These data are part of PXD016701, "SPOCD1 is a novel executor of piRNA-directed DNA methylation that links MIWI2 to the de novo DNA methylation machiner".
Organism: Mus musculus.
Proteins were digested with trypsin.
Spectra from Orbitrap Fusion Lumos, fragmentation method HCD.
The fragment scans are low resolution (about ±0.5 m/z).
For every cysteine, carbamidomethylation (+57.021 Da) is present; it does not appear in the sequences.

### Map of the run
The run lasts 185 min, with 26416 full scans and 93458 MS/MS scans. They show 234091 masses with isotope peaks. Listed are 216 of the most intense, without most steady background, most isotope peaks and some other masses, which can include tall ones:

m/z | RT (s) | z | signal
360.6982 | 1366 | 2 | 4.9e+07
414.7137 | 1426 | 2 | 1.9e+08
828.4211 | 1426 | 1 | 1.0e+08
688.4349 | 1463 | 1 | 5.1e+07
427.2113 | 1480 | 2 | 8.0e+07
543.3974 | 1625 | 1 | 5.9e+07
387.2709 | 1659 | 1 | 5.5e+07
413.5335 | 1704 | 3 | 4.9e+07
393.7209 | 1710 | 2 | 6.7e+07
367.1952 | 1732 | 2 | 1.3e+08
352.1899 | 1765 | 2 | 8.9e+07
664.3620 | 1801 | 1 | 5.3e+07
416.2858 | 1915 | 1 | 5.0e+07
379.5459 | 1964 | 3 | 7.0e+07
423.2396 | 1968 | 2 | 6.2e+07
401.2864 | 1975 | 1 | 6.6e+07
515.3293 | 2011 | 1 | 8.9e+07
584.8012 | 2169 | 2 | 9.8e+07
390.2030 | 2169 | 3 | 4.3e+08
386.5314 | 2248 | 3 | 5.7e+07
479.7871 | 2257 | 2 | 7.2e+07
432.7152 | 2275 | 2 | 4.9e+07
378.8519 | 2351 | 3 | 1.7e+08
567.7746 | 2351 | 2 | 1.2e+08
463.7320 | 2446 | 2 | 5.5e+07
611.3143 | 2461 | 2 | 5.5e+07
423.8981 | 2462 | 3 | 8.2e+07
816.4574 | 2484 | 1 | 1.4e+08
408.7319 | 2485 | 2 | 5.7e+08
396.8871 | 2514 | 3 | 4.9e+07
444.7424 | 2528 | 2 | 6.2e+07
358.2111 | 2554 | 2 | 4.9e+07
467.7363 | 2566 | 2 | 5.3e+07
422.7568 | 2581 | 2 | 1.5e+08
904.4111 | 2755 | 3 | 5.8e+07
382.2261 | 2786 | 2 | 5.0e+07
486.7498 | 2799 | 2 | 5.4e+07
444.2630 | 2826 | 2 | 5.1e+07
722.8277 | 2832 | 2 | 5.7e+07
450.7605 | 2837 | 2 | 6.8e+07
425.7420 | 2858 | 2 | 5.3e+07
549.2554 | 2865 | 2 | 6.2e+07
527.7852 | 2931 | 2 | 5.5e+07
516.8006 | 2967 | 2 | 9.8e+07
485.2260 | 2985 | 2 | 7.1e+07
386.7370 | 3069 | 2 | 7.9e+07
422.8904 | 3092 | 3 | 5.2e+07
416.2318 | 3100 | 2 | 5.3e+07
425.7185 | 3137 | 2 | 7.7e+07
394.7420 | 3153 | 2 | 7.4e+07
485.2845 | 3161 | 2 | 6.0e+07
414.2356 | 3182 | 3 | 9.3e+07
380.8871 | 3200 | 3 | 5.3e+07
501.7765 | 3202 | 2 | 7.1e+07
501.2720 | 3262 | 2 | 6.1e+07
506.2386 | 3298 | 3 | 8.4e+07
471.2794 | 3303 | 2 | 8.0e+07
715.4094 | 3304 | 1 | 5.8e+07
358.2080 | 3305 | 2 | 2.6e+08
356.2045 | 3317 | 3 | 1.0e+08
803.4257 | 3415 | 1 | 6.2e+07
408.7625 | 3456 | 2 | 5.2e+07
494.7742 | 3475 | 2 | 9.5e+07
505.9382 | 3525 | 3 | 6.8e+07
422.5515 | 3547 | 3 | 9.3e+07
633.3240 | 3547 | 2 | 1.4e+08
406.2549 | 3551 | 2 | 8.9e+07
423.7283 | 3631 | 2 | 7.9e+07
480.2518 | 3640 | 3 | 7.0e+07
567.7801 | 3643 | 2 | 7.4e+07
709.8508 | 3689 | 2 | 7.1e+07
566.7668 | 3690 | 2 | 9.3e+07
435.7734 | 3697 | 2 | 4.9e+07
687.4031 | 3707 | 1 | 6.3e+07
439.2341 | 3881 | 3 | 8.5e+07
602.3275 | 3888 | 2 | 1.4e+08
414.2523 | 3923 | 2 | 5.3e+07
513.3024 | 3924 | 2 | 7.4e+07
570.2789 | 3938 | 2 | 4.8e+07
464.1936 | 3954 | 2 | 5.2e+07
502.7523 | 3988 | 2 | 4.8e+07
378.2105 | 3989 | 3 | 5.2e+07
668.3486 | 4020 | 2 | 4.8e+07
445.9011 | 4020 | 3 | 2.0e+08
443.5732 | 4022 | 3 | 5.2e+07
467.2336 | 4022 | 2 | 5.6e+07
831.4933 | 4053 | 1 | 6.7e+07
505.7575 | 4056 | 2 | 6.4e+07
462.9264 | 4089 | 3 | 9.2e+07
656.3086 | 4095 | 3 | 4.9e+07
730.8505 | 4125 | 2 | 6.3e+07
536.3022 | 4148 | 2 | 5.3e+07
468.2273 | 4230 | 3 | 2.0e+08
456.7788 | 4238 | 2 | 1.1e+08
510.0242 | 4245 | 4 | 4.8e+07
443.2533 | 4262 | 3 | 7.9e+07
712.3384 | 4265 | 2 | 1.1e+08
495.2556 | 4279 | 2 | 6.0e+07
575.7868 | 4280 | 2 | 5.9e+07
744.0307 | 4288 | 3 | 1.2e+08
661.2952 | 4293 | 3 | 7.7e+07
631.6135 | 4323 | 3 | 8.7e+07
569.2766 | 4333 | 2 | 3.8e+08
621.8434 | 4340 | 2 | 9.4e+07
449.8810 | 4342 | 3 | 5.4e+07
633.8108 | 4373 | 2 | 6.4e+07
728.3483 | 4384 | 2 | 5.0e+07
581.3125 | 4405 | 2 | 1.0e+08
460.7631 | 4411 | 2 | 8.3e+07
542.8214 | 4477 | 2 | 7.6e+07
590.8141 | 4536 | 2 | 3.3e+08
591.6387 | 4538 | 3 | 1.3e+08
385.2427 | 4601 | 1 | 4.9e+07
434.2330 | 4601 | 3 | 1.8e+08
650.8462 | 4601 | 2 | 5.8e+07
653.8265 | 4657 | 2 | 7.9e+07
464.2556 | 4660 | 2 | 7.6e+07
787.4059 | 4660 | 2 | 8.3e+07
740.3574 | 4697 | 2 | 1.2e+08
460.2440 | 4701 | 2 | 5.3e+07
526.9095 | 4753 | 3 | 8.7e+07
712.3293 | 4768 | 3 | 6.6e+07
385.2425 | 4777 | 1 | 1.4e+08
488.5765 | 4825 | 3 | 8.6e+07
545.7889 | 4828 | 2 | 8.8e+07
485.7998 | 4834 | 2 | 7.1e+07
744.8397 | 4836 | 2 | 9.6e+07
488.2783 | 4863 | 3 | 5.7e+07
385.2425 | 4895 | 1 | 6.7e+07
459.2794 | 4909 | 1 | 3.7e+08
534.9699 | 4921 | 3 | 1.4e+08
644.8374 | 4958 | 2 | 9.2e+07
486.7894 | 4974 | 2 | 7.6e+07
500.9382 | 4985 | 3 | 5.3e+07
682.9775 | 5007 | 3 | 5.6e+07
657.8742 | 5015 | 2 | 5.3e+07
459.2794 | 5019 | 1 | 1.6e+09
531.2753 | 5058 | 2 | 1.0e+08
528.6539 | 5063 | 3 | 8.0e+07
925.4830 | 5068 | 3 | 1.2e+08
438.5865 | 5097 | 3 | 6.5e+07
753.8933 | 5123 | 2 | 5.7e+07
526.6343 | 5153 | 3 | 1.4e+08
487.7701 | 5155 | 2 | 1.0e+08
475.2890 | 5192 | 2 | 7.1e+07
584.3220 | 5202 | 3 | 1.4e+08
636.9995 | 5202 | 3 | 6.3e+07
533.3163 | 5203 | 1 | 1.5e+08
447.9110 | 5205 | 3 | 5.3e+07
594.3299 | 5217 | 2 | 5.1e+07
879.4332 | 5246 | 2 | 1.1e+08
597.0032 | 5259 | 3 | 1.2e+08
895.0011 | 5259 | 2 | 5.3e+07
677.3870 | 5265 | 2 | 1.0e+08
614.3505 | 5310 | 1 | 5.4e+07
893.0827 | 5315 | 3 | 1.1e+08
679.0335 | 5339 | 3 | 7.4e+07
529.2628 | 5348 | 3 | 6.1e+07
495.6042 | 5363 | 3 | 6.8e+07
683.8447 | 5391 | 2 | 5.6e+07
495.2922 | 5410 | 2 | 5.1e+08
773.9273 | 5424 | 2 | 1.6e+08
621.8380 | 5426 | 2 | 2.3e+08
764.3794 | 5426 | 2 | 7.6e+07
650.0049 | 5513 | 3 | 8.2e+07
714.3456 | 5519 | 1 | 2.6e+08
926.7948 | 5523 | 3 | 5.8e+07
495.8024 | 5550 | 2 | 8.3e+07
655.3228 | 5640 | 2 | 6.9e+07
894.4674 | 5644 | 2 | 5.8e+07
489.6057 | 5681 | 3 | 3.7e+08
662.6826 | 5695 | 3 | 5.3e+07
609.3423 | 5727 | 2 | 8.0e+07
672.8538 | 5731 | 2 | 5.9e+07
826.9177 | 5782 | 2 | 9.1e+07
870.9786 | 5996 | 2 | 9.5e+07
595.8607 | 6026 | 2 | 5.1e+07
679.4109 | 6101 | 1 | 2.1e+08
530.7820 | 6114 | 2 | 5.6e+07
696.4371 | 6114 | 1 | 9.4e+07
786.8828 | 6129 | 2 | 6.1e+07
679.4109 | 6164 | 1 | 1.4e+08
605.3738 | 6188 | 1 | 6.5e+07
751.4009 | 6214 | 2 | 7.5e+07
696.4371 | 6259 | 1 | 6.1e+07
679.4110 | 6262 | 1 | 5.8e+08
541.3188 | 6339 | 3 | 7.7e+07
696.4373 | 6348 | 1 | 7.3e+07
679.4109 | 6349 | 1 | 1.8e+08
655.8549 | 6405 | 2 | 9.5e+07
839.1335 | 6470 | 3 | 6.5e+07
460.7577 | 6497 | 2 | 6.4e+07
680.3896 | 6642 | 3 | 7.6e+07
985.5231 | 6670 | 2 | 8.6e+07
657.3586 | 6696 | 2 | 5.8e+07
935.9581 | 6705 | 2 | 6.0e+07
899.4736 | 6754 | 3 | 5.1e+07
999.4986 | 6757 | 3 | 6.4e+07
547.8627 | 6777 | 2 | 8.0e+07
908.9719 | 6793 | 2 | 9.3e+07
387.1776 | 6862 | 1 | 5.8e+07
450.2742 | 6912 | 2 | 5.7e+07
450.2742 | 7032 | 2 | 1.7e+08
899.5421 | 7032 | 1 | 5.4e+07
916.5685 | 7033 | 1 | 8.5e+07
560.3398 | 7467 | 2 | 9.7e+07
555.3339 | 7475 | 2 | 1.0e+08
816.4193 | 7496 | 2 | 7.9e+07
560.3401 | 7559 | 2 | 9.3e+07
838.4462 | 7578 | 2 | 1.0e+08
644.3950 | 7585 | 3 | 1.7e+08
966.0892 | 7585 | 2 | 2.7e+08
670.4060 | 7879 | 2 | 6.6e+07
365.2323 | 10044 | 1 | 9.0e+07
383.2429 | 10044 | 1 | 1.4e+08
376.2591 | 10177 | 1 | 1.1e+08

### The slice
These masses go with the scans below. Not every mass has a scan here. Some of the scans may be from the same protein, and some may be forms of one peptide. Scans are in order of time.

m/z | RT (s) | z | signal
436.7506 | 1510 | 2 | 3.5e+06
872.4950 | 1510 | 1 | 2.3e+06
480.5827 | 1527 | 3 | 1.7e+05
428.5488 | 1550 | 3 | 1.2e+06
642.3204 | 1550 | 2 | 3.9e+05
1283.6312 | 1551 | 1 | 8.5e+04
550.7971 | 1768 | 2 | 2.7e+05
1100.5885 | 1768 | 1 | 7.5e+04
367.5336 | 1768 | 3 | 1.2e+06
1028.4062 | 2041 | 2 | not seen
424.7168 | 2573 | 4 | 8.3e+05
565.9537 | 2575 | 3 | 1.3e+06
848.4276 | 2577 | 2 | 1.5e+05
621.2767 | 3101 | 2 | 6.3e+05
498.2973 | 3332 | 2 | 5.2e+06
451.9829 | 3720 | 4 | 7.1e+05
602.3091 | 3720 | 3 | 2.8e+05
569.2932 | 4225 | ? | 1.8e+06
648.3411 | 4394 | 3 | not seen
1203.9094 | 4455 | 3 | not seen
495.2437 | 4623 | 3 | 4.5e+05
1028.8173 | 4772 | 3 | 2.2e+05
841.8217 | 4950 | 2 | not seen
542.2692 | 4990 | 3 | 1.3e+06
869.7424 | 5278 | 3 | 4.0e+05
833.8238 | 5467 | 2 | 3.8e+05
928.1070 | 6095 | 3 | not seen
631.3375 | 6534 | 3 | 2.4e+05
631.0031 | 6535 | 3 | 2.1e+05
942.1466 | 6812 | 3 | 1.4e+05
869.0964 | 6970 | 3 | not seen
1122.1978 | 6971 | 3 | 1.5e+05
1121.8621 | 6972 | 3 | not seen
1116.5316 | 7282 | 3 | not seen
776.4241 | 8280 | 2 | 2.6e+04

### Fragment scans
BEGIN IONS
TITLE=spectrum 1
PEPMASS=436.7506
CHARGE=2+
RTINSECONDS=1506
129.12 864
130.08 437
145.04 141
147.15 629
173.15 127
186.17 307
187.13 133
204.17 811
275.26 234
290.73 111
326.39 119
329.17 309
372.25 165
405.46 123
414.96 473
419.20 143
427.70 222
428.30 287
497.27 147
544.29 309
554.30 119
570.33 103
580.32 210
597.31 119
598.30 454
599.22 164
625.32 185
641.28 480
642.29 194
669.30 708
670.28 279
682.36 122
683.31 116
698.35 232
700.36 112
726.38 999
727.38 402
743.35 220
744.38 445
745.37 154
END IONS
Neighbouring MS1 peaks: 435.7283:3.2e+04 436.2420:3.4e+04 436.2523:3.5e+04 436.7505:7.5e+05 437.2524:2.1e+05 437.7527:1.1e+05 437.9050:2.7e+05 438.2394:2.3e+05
Candidate: TARPATAGK [99%]
Peak annotations: 129.12 y1-H2O; 145.04 a2; 147.15 y1; 173.15 b2; 186.17 y2-H2O; 204.17 y2; 275.26 y3; 329.17 b3; 427.70 parent-H2O^2; 497.27 b5; 544.29 y6; 570.33 a6; 580.32 b6-H2O; 598.30 b6; 599.22 b6+i; 669.30 b7; 670.28 b7+i; 682.36 y7-H2O; 698.35 a8; 700.36 y7; 726.38 b8; 727.38 b8+i

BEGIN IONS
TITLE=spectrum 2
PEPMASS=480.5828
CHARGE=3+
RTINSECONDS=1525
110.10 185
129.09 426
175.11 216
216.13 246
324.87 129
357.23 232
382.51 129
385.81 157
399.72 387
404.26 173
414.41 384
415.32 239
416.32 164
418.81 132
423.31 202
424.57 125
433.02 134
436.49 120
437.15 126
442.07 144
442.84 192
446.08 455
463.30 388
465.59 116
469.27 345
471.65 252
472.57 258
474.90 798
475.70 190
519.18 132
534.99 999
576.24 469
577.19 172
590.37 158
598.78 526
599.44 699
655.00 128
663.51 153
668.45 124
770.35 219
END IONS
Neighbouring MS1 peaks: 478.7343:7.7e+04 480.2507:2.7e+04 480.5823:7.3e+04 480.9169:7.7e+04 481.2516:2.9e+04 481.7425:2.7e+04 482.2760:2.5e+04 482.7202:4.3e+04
Candidate: NEKGQLGHGDTKR [99%]
Peak annotations: 110.10 Imm-H; 175.11 y1; 216.13 a2; 357.23 y6^2 or y10^3; 385.81 y7^2; 399.72 y11^3; 404.26 y3; 433.02 b8^2; 442.07 y8^2; 474.90 parent-H2O^3; 519.18 y4; 534.99 y10^2; 576.24 y5; 577.19 y5+i; 598.78 y11^2; 663.51 y12^2; 770.35 y7

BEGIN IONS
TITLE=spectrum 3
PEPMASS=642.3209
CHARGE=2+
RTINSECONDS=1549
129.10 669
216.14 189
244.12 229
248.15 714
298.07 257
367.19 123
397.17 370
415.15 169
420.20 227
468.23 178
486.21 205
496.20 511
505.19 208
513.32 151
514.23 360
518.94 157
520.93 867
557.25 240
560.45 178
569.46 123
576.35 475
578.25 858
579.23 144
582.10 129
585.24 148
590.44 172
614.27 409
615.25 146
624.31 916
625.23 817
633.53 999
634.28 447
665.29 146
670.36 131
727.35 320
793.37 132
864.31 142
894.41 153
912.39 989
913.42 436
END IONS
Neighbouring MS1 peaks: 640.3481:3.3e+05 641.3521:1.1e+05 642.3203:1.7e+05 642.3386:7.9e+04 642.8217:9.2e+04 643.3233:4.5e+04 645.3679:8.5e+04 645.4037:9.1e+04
Relative to scan 2, the neutral mass is about 156.10 Da lighter. Shifted by that mass, divided by the ion's charge: scan 2's y3 to 248.15 (y2 here), y5 to 420.20 (y4 here), y7 to 614.27 (y6 here), y11^2 to 520.93 (y10^2 here), y12^2 to 585.24 (y11^2 here).
Candidate: NEKGQLGHGDTK [99%]
Peak annotations: 129.10 y1-H2O; 216.14 a2; 244.12 b2; 248.15 y2; 420.20 y4; 518.94 b10^2; 520.93 y10^2; 557.25 y5 or b5; 569.46 b11^2; 585.24 y11^2; 614.27 y6; 615.25 y6+i; 633.53 parent-H2O^2; 634.28 parent-NH3^2; 670.36 b6; 727.35 y7; 864.31 b8; 894.41 y9-H2O; 912.39 y9; 913.42 y9+i

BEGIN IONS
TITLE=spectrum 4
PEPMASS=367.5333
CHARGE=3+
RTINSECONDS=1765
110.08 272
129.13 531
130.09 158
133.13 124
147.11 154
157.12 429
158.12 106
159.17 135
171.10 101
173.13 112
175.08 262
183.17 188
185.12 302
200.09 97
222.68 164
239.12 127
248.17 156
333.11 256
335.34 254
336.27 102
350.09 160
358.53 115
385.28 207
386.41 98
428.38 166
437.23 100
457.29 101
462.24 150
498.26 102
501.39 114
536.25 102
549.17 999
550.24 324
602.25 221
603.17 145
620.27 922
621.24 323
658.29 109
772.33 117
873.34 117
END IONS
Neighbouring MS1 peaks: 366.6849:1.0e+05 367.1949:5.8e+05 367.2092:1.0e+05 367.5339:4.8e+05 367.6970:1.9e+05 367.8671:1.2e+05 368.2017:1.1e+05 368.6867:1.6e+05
Candidate: KVTNCLHTK [99%]
Peak annotations: 110.08 Imm-H; 129.13 y1-H2O; 147.11 y1; 200.09 a2; 248.17 y2; 385.28 y3; 428.38 y7-H2O^2; 437.23 y7^2; 498.26 y4; 658.29 y5; 772.33 y6; 873.34 y7

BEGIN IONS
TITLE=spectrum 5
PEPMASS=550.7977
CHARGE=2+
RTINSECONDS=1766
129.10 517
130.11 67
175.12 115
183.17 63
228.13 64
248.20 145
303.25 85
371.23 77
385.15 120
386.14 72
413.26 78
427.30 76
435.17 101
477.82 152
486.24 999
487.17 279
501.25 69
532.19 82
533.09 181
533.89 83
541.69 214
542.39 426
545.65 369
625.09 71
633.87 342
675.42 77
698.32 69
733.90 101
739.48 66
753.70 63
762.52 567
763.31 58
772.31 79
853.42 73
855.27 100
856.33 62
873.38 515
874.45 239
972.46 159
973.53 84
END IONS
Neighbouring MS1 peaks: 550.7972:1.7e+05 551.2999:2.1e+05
The same neutral mass as scan 4, at another charge and at about the same time. The peaks in common include scan 4's y2, y3, y6 and y7.
Candidate: KVTNCLHTK [99%]
Peak annotations: 129.10 y1-H2O; 228.13 b2; 248.20 y2; 385.15 y3; 427.30 b7^2; 477.82 b8^2 or y8-H2O^2; 541.69 parent-H2O^2; 698.32 b6-H2O; 772.31 y6; 853.42 b7; 873.38 y7; 874.45 y7+i; 972.46 y8; 973.53 y8+i

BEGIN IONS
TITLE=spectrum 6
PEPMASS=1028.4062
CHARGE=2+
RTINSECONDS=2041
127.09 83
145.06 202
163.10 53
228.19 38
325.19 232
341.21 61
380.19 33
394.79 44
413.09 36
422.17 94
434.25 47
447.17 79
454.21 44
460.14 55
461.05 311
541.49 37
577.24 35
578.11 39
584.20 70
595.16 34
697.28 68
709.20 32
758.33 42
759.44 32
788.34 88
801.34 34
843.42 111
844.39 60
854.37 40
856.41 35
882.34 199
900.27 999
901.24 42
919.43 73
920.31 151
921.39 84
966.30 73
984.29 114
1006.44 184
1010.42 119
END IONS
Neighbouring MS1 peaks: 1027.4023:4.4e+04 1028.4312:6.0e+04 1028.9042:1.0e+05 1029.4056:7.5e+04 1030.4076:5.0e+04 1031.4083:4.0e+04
Candidate: unidentified

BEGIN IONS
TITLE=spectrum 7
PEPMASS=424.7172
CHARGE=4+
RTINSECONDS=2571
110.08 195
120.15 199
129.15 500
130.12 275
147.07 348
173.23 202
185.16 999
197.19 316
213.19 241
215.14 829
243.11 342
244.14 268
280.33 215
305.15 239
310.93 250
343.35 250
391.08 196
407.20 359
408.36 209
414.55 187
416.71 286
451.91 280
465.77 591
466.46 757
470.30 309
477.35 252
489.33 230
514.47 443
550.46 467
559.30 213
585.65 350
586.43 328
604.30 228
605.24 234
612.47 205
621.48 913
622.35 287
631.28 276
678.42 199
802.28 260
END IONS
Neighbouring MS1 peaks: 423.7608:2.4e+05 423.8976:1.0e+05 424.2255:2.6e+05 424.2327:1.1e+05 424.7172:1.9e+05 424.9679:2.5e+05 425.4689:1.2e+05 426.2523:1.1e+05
Candidate: VIEIAACHSTHTSAAK [99%]
Peak annotations: 110.08 Imm-H; 129.15 y1-H2O; 147.07 y1; 185.16 a2; 213.19 b2; 391.08 y11^3; 407.20 b11^3; 414.55 y12^3; 470.30 y9^2; 477.35 y5; 550.46 y10^2; 585.65 y11^2; 612.47 y12-H2O^2; 621.48 y12^2; 802.28 y8

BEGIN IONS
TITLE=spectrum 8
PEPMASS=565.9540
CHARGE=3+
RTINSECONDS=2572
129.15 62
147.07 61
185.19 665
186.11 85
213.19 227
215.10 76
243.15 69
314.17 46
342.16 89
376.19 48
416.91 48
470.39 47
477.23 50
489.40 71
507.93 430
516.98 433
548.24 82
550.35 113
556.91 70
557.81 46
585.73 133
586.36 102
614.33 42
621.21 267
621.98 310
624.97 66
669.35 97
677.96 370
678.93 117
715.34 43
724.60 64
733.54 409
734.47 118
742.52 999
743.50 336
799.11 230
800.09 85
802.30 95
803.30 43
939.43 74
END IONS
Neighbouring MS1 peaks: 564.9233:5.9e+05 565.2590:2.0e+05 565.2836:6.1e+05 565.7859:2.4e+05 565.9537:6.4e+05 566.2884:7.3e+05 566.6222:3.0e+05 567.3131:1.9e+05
The same neutral mass as scan 7, at another charge and at about the same time. Shared peaks include scan 7's b2, y1, y5, y8, y9^2, y10^2, y11^2 and y12^2.
Candidate: VIEIAACHSTHTSAAK [99%]
Peak annotations: 129.15 y1-H2O; 147.07 y1; 185.19 a2; 213.19 b2; 342.16 b3; 376.19 y4; 470.39 y9^2; 477.23 y5; 550.35 y10^2; 585.73 y11^2; 614.33 y6; 621.21 y12^2; 677.96 y13^2; 715.34 y7; 733.54 y14-H2O^2; 742.52 y14^2; 799.11 y15^2; 802.30 y8; 803.30 y8+i; 939.43 y9

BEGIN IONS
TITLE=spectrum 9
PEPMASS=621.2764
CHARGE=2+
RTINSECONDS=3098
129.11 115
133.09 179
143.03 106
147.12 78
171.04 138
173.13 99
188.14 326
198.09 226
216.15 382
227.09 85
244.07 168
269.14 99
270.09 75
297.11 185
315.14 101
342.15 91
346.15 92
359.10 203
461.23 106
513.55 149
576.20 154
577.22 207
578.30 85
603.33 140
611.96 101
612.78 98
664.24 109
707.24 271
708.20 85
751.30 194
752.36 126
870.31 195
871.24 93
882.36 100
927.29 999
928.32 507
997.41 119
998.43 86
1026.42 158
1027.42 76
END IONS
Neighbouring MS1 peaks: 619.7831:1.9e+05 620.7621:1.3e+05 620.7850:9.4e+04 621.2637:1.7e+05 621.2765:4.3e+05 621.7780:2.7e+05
Candidate: NTVGYMDDQAK [99%]
Peak annotations: 129.11 y1-H2O; 147.12 y1; 188.14 a2; 198.09 b2-H2O; 216.15 b2; 297.11 b3-H2O; 315.14 b3; 346.15 y3; 461.23 y4; 576.20 y5; 707.24 y6; 708.20 y6+i; 870.31 y7; 871.24 y7+i; 927.29 y8; 928.32 y8+i; 1026.42 y9; 1027.42 y9+i

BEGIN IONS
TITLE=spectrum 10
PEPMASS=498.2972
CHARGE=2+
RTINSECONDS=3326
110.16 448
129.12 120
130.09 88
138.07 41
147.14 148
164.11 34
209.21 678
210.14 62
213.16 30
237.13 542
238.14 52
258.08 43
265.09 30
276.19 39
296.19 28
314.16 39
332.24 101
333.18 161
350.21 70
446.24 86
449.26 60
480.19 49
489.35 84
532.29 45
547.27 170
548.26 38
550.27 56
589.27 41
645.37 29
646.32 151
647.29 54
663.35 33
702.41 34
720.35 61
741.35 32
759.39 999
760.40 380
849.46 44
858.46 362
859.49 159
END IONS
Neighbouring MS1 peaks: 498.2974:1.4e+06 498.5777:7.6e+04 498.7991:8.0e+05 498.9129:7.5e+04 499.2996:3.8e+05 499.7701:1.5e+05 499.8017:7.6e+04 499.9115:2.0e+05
Candidate: HVLVTLGEK [99%]
Peak annotations: 129.12 y1-H2O; 147.14 y1; 209.21 a2; 237.13 b2; 258.08 y2-H2O; 276.19 y2; 332.24 b3-H2O or b6^2; 333.18 y3; 350.21 b3; 446.24 y4; 449.26 b4; 489.35 parent-H2O^2; 532.29 b5-H2O; 547.27 y5; 548.26 y5+i; 550.27 b5; 645.37 b6-H2O; 646.32 y6; 647.29 y6+i; 663.35 b6; 702.41 b7-H2O; 720.35 b7; 741.35 y7-H2O; 759.39 y7; 760.40 y7+i; 849.46 b8; 858.46 y8; 859.49 y8+i

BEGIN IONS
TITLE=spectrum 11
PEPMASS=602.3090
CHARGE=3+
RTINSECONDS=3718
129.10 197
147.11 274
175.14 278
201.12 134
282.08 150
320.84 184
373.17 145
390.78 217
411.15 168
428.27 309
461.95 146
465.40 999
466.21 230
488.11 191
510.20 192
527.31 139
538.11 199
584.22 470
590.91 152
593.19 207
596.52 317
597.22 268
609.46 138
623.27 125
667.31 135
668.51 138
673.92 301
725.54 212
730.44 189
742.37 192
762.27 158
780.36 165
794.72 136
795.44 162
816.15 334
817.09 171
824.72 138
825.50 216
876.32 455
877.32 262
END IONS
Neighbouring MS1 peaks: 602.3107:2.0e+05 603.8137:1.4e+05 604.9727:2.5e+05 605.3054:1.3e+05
Candidate: AQRIEYDCELVPRR [99%]
Peak annotations: 175.14 y1; 320.84 y5^2; 411.15 y3-NH3; 428.27 y3; 465.40 y7^2; 527.31 y4; 596.52 parent-H2O^3; 725.54 y11^2; 816.15 b13^2; 876.32 b7; 877.32 b7+i

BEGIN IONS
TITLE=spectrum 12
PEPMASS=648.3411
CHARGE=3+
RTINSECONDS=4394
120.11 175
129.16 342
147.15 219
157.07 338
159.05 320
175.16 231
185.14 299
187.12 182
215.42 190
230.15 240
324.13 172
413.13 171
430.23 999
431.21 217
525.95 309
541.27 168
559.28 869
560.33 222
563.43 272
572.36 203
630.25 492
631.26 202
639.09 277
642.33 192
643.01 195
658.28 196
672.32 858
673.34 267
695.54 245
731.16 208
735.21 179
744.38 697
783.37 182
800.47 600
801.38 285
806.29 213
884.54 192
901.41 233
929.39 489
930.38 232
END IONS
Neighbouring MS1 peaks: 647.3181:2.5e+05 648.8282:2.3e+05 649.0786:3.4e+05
Candidate: ALDTAKEAEITQIEPTGR [99%]
Peak annotations: 157.07 y1-H2O or a2; 175.16 y1; 185.14 b2; 413.13 y4-NH3; 430.23 y4; 431.21 y4+i; 541.27 y5-H2O; 559.28 y5; 560.33 y5+i; 563.43 b11-H2O^2 or y10-H2O^2; 642.33 parent-H2O^3; 672.32 y6; 673.34 y6+i; 783.37 b8-NH3 or y7-NH3; 800.47 y7; 801.38 y7+i; 806.29 b15^2; 901.41 y8; 929.39 b9; 930.38 b9+i

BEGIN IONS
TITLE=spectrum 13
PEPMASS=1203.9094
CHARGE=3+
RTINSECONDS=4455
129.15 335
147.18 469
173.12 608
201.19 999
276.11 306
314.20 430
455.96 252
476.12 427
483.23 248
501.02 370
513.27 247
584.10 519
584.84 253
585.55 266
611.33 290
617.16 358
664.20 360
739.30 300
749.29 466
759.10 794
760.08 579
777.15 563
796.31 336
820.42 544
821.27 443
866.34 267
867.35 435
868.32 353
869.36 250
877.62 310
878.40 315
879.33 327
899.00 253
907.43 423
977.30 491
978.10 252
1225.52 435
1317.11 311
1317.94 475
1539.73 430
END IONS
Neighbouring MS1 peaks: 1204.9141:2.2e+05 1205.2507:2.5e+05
Candidate: TVLCGTCGQPADKAAGGAGAQVGGSISSGSSASSVTVTR [90%]
Peak annotations: 173.12 a2; 201.19 b2; 276.11 y2; 314.20 b3; 476.12 y4; 513.27 b5-H2O; 749.29 y7; 820.42 y8; 907.43 y9; 977.30 b9; 978.10 b9+i; 1225.52 y13; 1317.11 y30^2; 1539.73 y17

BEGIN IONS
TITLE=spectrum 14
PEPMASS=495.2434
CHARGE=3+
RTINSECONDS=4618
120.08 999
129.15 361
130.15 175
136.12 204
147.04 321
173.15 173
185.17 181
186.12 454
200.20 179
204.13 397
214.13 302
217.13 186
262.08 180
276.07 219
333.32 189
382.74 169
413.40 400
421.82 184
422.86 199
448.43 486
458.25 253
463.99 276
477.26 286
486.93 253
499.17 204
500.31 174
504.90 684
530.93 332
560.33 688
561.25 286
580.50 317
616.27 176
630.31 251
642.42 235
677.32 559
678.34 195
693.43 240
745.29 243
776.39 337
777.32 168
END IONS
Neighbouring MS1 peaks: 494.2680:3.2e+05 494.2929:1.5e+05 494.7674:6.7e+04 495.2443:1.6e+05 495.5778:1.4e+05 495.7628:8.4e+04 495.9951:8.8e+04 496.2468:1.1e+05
Candidate: EAFQLFDRTGDGK [95%]
Peak annotations: 120.08 Imm-F; 129.15 y1-H2O; 147.04 y1; 173.15 a2; 186.12 y2-H2O; 204.13 y2; 448.43 y8^2; 458.25 b4-H2O; 477.26 y5; 504.90 y9^2; 642.42 y11^2

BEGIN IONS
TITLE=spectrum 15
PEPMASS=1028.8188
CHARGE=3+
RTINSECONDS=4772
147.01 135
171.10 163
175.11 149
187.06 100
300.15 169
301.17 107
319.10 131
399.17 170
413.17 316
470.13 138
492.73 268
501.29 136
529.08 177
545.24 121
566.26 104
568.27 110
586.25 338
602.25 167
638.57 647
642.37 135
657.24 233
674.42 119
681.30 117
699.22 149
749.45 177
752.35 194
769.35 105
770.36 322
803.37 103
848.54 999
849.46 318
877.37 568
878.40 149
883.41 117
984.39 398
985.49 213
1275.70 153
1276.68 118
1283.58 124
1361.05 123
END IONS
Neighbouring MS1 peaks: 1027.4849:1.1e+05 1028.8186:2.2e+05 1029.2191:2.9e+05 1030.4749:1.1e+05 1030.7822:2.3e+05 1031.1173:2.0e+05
Candidate: GPQGLQGQQGGVGPAGP[Oxidation]P[Oxidation]GEP[Oxidation]GEPGPM[Oxidation]GPIGSR [20%]; GPQGLQGQQGGVGPAGP[Oxidation]P[Oxidation]GEP[Oxidation]GEP[Oxidation]GPMGPIGSR [15%]
These differ only in where the modification sits.
Peak annotations, assuming the first: 175.11 y1; 319.10 y3; 492.73 y10^2; 529.08 y5; 568.27 y6-H2O; 586.25 y6; 642.37 y13^2; 752.35 b17^2; 848.54 y17^2; 877.37 y18^2 or b9-NH3; 984.39 y10; 985.49 y10+i; 1283.58 y13

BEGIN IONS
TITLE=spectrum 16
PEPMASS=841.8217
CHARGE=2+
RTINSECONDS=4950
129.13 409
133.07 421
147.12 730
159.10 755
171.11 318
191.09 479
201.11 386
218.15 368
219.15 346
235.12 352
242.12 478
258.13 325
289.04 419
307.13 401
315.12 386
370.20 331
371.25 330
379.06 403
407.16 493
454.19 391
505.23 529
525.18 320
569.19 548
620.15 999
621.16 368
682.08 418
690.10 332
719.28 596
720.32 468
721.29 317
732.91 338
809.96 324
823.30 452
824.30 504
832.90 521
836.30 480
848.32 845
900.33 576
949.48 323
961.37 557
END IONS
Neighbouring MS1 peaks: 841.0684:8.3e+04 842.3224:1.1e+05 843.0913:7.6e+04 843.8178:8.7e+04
Candidate: M[Oxidation]ACGAEFSMLM[Oxidation]DCK [98%]
Peak annotations: 129.13 y1-H2O; 147.12 y1; 191.09 a2; 307.13 y2; 379.06 b3; 569.19 y4; 732.91 y12^2; 832.90 parent-H2O^2; 900.33 y7

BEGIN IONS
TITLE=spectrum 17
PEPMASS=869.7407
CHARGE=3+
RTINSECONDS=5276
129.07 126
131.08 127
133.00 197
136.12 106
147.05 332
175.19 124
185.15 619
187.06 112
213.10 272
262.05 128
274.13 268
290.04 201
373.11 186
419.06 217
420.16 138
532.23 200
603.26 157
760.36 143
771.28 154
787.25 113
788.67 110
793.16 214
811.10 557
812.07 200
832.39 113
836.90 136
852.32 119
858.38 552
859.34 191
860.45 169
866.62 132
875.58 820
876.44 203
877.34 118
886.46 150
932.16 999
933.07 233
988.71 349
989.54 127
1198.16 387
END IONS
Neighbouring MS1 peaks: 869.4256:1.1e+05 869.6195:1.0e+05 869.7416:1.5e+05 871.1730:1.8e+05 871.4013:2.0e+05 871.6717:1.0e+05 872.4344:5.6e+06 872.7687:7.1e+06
Candidate: VLCEELLETCRTEDSPLQEER via the M+1 peak [99%]
Peak annotations: 175.19 y1; 185.15 a2; 187.06 b3^2; 213.10 b2; 373.11 b3; 603.26 a5; 760.36 y12^2; 771.28 y6; 811.10 y13^2; 858.38 y7; 859.34 y7+i; 875.58 y14^2; 932.16 y15^2; 988.71 y16^2

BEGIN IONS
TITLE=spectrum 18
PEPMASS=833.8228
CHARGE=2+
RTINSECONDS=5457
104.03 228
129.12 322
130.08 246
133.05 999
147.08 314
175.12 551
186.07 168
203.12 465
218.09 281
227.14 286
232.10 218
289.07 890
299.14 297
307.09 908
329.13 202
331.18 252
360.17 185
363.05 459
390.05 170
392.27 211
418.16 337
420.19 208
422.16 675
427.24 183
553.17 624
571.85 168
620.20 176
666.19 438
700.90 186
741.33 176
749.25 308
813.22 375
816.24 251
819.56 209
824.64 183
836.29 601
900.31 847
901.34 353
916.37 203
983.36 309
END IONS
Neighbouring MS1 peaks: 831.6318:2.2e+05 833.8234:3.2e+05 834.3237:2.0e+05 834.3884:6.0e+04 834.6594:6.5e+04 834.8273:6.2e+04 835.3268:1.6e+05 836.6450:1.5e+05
Relative to scan 16, this peptide measures about 16.00 Da lighter. Recurring here: scan 16's y1, y2 and y7. Shifted by that mass: that scan's b3 to 363.05, y4 to 553.17.
Candidate: MACGAEFSM[Oxidation]LMDCK [98%]
Peak annotations: 129.12 y1-H2O; 147.08 y1; 175.12 a2; 203.12 b2; 289.07 y2-H2O; 307.09 y2; 363.05 b3; 420.19 b4; 422.16 y3; 553.17 y4; 620.20 b6; 666.19 y5; 749.25 b7-H2O; 813.22 y6; 824.64 parent-H2O^2; 836.29 b8-H2O; 900.31 y7; 901.34 y7+i

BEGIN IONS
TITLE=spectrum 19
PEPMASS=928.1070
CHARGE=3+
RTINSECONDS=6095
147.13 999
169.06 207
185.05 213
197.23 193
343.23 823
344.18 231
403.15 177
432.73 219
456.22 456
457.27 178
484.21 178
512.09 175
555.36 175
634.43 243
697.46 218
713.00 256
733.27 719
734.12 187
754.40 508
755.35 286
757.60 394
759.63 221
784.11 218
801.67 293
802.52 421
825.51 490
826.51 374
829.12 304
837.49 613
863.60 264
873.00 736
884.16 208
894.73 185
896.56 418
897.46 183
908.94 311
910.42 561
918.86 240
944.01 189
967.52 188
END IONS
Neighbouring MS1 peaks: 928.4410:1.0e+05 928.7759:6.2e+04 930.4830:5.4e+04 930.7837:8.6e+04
Candidate: SGGGGCGGGGSYSASSSSAAAAAAAAGAAVLPVK [90%]
Peak annotations: 147.13 y1; 343.23 y3; 456.22 y4; 457.27 y4+i; 484.21 y11^2; 555.36 y5; 697.46 y7; 754.40 y8; 755.35 y8+i; 801.67 b20^2; 825.51 y9; 837.49 b21^2; 873.00 b22^2; 896.56 y10; 897.46 y10+i; 944.01 b24^2; 967.52 y11

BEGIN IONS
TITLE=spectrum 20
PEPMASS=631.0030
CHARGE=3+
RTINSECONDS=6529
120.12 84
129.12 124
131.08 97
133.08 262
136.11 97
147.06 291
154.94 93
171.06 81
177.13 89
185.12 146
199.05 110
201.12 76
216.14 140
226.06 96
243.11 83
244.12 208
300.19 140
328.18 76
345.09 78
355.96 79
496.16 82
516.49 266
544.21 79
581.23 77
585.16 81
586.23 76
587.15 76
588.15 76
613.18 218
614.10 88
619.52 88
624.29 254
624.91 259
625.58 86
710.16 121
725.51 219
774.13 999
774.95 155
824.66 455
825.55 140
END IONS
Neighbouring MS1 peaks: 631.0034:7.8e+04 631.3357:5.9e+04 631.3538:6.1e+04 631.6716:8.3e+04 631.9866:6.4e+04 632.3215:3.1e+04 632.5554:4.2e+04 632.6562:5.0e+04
Candidate: NETPSDPVIIDRFFLK [99%]
Peak annotations: 120.12 Imm-F; 129.12 y1-H2O; 147.06 y1; 216.14 a2; 226.06 b2-H2O; 243.11 y2-NH3; 244.12 b2; 328.18 b3-NH3; 345.09 b3; 355.96 y5^2; 516.49 y13^3; 624.29 y10^2; 725.51 y12^2; 774.13 y13^2; 824.66 y14^2

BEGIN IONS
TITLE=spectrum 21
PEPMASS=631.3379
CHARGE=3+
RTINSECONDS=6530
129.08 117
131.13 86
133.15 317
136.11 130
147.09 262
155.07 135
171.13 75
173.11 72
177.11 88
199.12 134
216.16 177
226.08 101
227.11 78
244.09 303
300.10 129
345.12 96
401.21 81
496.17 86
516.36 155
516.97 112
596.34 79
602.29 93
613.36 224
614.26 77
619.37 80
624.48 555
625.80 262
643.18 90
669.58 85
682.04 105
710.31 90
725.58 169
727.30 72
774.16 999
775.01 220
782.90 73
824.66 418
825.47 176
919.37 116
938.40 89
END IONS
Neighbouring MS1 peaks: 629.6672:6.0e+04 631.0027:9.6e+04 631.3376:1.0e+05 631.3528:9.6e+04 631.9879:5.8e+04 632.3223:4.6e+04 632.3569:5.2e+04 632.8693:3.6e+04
Candidate: NETPSDPVIIDRFFLK via the M+1 peak [99%]
Peak annotations: 129.08 y1-H2O; 147.09 y1; 173.11 b3^2; 216.16 a2; 226.08 b2-H2O; 244.09 b2; 345.12 b3; 516.36 y13^3; 624.48 y10^2; 669.58 b12^2; 682.04 y11^2; 710.31 y5; 725.58 y12^2; 774.16 y13^2; 824.66 y14^2; 825.47 y6; 938.40 y7

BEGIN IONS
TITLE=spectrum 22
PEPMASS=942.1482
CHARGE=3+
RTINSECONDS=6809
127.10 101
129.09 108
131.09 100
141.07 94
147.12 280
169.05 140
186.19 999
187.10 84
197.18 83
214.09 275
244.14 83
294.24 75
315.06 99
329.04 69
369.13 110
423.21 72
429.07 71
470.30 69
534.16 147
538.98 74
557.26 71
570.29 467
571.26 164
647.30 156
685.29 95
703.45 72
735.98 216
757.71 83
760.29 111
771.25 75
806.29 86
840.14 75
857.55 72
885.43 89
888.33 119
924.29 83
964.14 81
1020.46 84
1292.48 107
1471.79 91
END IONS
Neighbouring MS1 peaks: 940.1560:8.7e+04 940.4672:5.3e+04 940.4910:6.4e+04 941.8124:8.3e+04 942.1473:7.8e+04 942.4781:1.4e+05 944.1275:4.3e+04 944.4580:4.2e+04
Candidate: NAENQQVNNDSYLVSKQELLELFK via the M+1 peak [90%]
Peak annotations: 129.09 y1-H2O; 147.12 y1; 169.05 b2-NH3; 186.19 b2; 294.24 y2; 315.06 b3; 429.07 b4; 557.26 b5; 685.29 b6; 840.14 y14-H2O^2; 1020.46 y17^2

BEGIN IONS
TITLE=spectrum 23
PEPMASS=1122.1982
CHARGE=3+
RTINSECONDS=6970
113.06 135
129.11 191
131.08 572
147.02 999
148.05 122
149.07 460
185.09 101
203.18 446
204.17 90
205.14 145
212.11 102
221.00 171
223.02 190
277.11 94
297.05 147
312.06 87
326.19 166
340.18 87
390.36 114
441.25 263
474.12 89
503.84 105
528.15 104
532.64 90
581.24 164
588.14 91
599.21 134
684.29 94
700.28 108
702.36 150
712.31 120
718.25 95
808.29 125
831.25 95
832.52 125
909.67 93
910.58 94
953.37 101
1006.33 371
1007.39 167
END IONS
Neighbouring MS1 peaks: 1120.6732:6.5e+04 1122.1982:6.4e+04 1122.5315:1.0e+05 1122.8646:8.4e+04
Candidate: LPGTM[Oxidation]SVESEQLTGVPLDDSAITPMCEVTGGR via the M+1 peak [40%]; LP[Oxidation]GTMSVESEQLTGVPLDDSAITPMCEVTGGR via the M+1 peak [20%]
These differ only in where the modification sits.
Peak annotations, assuming the first: 390.36 y4; 503.84 y9^2; 684.29 b7-H2O; 702.36 b7; 831.25 b8; 1006.33 y9; 1007.39 y9+i

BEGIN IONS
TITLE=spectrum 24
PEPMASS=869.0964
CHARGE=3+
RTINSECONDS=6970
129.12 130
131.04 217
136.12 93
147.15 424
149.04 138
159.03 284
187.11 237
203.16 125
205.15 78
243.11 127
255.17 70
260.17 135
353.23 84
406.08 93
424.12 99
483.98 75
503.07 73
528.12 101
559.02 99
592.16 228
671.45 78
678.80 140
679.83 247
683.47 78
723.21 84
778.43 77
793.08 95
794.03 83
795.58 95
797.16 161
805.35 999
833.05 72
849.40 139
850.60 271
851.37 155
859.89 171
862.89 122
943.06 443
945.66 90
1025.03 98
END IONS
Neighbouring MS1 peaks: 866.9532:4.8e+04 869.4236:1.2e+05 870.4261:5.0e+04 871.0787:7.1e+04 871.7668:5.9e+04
Candidate: SVLEEYGQDLDQLVEGDRVGVER [90%]
Peak annotations: 136.12 Imm-Y; 159.03 a2; 187.11 b2; 678.80 y12^2; 683.47 y18^3; 778.43 b7; 793.08 y14^2; 795.58 b14^2; 850.60 y15^2; 859.89 b15^2; 943.06 y17^2

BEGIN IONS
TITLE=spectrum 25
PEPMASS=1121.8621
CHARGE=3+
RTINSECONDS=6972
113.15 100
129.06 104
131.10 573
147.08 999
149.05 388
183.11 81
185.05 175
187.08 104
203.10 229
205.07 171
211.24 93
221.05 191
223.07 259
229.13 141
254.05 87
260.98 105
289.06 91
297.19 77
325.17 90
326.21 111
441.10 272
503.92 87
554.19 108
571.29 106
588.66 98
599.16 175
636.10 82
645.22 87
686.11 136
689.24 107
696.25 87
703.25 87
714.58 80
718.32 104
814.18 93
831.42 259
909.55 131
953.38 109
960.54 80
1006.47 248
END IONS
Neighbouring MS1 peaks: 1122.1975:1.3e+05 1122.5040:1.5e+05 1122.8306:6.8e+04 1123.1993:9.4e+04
Candidate: LPGTM[Oxidation]SVESEQLTGVPLDDSAITPMCEVTGGR [60%]
Peak annotations: 183.11 a2; 211.24 b2; 289.06 y3; 503.92 y9^2; 831.42 b8; 909.55 y8; 1006.47 y9

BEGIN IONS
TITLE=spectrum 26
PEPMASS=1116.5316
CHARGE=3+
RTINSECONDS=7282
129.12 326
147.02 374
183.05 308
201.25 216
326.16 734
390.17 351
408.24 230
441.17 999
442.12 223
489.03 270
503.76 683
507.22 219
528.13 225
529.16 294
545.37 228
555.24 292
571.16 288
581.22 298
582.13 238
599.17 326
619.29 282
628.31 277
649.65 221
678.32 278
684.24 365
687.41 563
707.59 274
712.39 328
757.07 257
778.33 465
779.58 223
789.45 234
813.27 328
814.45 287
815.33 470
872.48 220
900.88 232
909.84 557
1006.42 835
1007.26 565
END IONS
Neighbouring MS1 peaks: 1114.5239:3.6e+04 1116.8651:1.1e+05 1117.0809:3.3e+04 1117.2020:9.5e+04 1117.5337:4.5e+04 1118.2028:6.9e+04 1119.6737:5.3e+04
Candidate: LPGTMSVESEQLTGVPLDDSAITPMCEVTGGR [60%]
Peak annotations: 183.05 a2; 390.17 y4; 408.24 b8^2; 503.76 y9^2; 778.33 y7; 815.33 b8; 900.88 y17-H2O^2; 909.84 y17^2; 1006.42 y9; 1007.26 y9+i

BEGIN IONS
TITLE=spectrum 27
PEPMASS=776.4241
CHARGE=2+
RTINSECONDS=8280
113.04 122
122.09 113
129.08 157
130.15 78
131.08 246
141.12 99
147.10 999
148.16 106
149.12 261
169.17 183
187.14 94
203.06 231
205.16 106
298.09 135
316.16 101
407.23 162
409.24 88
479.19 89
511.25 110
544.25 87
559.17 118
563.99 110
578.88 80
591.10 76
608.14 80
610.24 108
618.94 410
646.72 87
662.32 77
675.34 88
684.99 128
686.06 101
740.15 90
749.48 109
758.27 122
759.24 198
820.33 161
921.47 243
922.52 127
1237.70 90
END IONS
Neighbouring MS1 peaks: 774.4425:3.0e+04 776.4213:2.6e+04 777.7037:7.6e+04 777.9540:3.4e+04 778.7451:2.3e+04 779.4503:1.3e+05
Candidate: DSLPAFTASALAFLK [99%]
Peak annotations: 129.08 y1-H2O; 147.10 y1; 203.06 b2; 298.09 b3-H2O; 316.16 b3; 407.23 y3; 618.94 y12^2; 662.32 y6; 675.34 y13^2; 749.48 y7; 820.33 y8; 921.47 y9; 922.52 y9+i

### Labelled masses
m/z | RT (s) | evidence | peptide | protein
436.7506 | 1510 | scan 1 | TARPATAGK | Rcc2
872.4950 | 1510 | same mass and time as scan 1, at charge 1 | TARPATAGK | Rcc2
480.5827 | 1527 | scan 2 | NEKGQLGHGDTKR | Rcc2
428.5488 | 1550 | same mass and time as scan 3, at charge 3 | NEKGQLGHGDTK | Rcc2
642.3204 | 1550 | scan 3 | NEKGQLGHGDTK | Rcc2
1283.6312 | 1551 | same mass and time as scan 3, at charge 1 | NEKGQLGHGDTK | Rcc2
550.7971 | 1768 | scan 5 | KVTNCLHTK | Rcbtb1
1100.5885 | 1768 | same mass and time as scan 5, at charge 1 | KVTNCLHTK | Rcbtb1
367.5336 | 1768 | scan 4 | KVTNCLHTK | Rcbtb1
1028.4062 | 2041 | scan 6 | unlabelled | -
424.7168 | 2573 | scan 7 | VIEIAACHSTHTSAAK | Rcbtb1
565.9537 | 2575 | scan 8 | VIEIAACHSTHTSAAK | Rcbtb1
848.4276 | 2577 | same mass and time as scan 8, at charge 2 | VIEIAACHSTHTSAAK | Rcbtb1
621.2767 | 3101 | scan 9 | NTVGYMDDQAK | Col5a2
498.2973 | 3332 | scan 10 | HVLVTLGEK | Myl6
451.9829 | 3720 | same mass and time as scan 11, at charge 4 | AQRIEYDCELVPRR | Rcc2
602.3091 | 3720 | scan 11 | AQRIEYDCELVPRR | Rcc2
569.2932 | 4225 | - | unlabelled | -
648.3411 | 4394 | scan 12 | ALDTAKEAEITQIEPTGR | Brd7
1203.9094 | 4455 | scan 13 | TVLCGTCGQPADKAAGGAGAQVGGSISSGSSASSVTVTR | Lmna
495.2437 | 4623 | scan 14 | EAFQLFDRTGDGK | Myl6
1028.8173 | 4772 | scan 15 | GPQGLQGQQGGVGPAGP[Oxidation]P[Oxidation]GEP[Oxidation]GEPGPM[Oxidation]GPIGSR (only a guess) | Col5a2, if the peptide is right
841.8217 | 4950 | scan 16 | M[Oxidation]ACGAEFSMLM[Oxidation]DCK | Rcc2
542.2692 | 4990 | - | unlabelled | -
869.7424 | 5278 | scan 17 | VLCEELLETCRTEDSPLQEER via the M+1 peak | Zfyve26
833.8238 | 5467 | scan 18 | MACGAEFSM[Oxidation]LMDCK | Rcc2
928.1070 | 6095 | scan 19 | SGGGGCGGGGSYSASSSSAAAAAAAAGAAVLPVK | Suz12
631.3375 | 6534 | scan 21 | NETPSDPVIIDRFFLK via the M+1 peak | Ebf1 (or a close relative)
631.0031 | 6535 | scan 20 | NETPSDPVIIDRFFLK | Ebf1 (or a close relative)
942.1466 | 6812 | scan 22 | NAENQQVNNDSYLVSKQELLELFK via the M+1 peak | -
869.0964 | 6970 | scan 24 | SVLEEYGQDLDQLVEGDRVGVER | Neurl4
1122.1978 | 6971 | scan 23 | LPGTM[Oxidation]SVESEQLTGVPLDDSAITPMCEVTGGR via the M+1 peak (only a guess) | Ints6, if the peptide is right
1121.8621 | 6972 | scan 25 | LPGTM[Oxidation]SVESEQLTGVPLDDSAITPMCEVTGGR (uncertain) | Ints6, if the peptide is right
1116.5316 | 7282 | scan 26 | LPGTMSVESEQLTGVPLDDSAITPMCEVTGGR (uncertain) | Ints6, if the peptide is right
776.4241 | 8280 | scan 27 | DSLPAFTASALAFLK | Zfyve26

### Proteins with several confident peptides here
- Scans 1, 2, 3, 11, 16 and 18: 5 peptides of Protein RCC2 (Rcc2, Q8BK67). These scans cover residues 67-75, 175-187, 257-270 and 296-309 of its 520 residues.
- Scans 4, 5, 7 and 8: 2 peptides of RCC1 and BTB domain-containing protein 1 (Rcbtb1, Q6NXM2). These scans cover residues 173-181 and 286-301 of its 531 residues.
- Scans 10 and 14: 2 peptides of Myosin light polypeptide 6 (Myl6, Q60605). These scans cover residues 14-26 and 111-119 of its 151 residues.
- Scans 17 and 27: 2 peptides of Zinc finger FYVE domain-containing protein 26 (Zfyve26, Q5DU37). These scans cover residues 232-252 and 1285-1299 of its 2529 residues.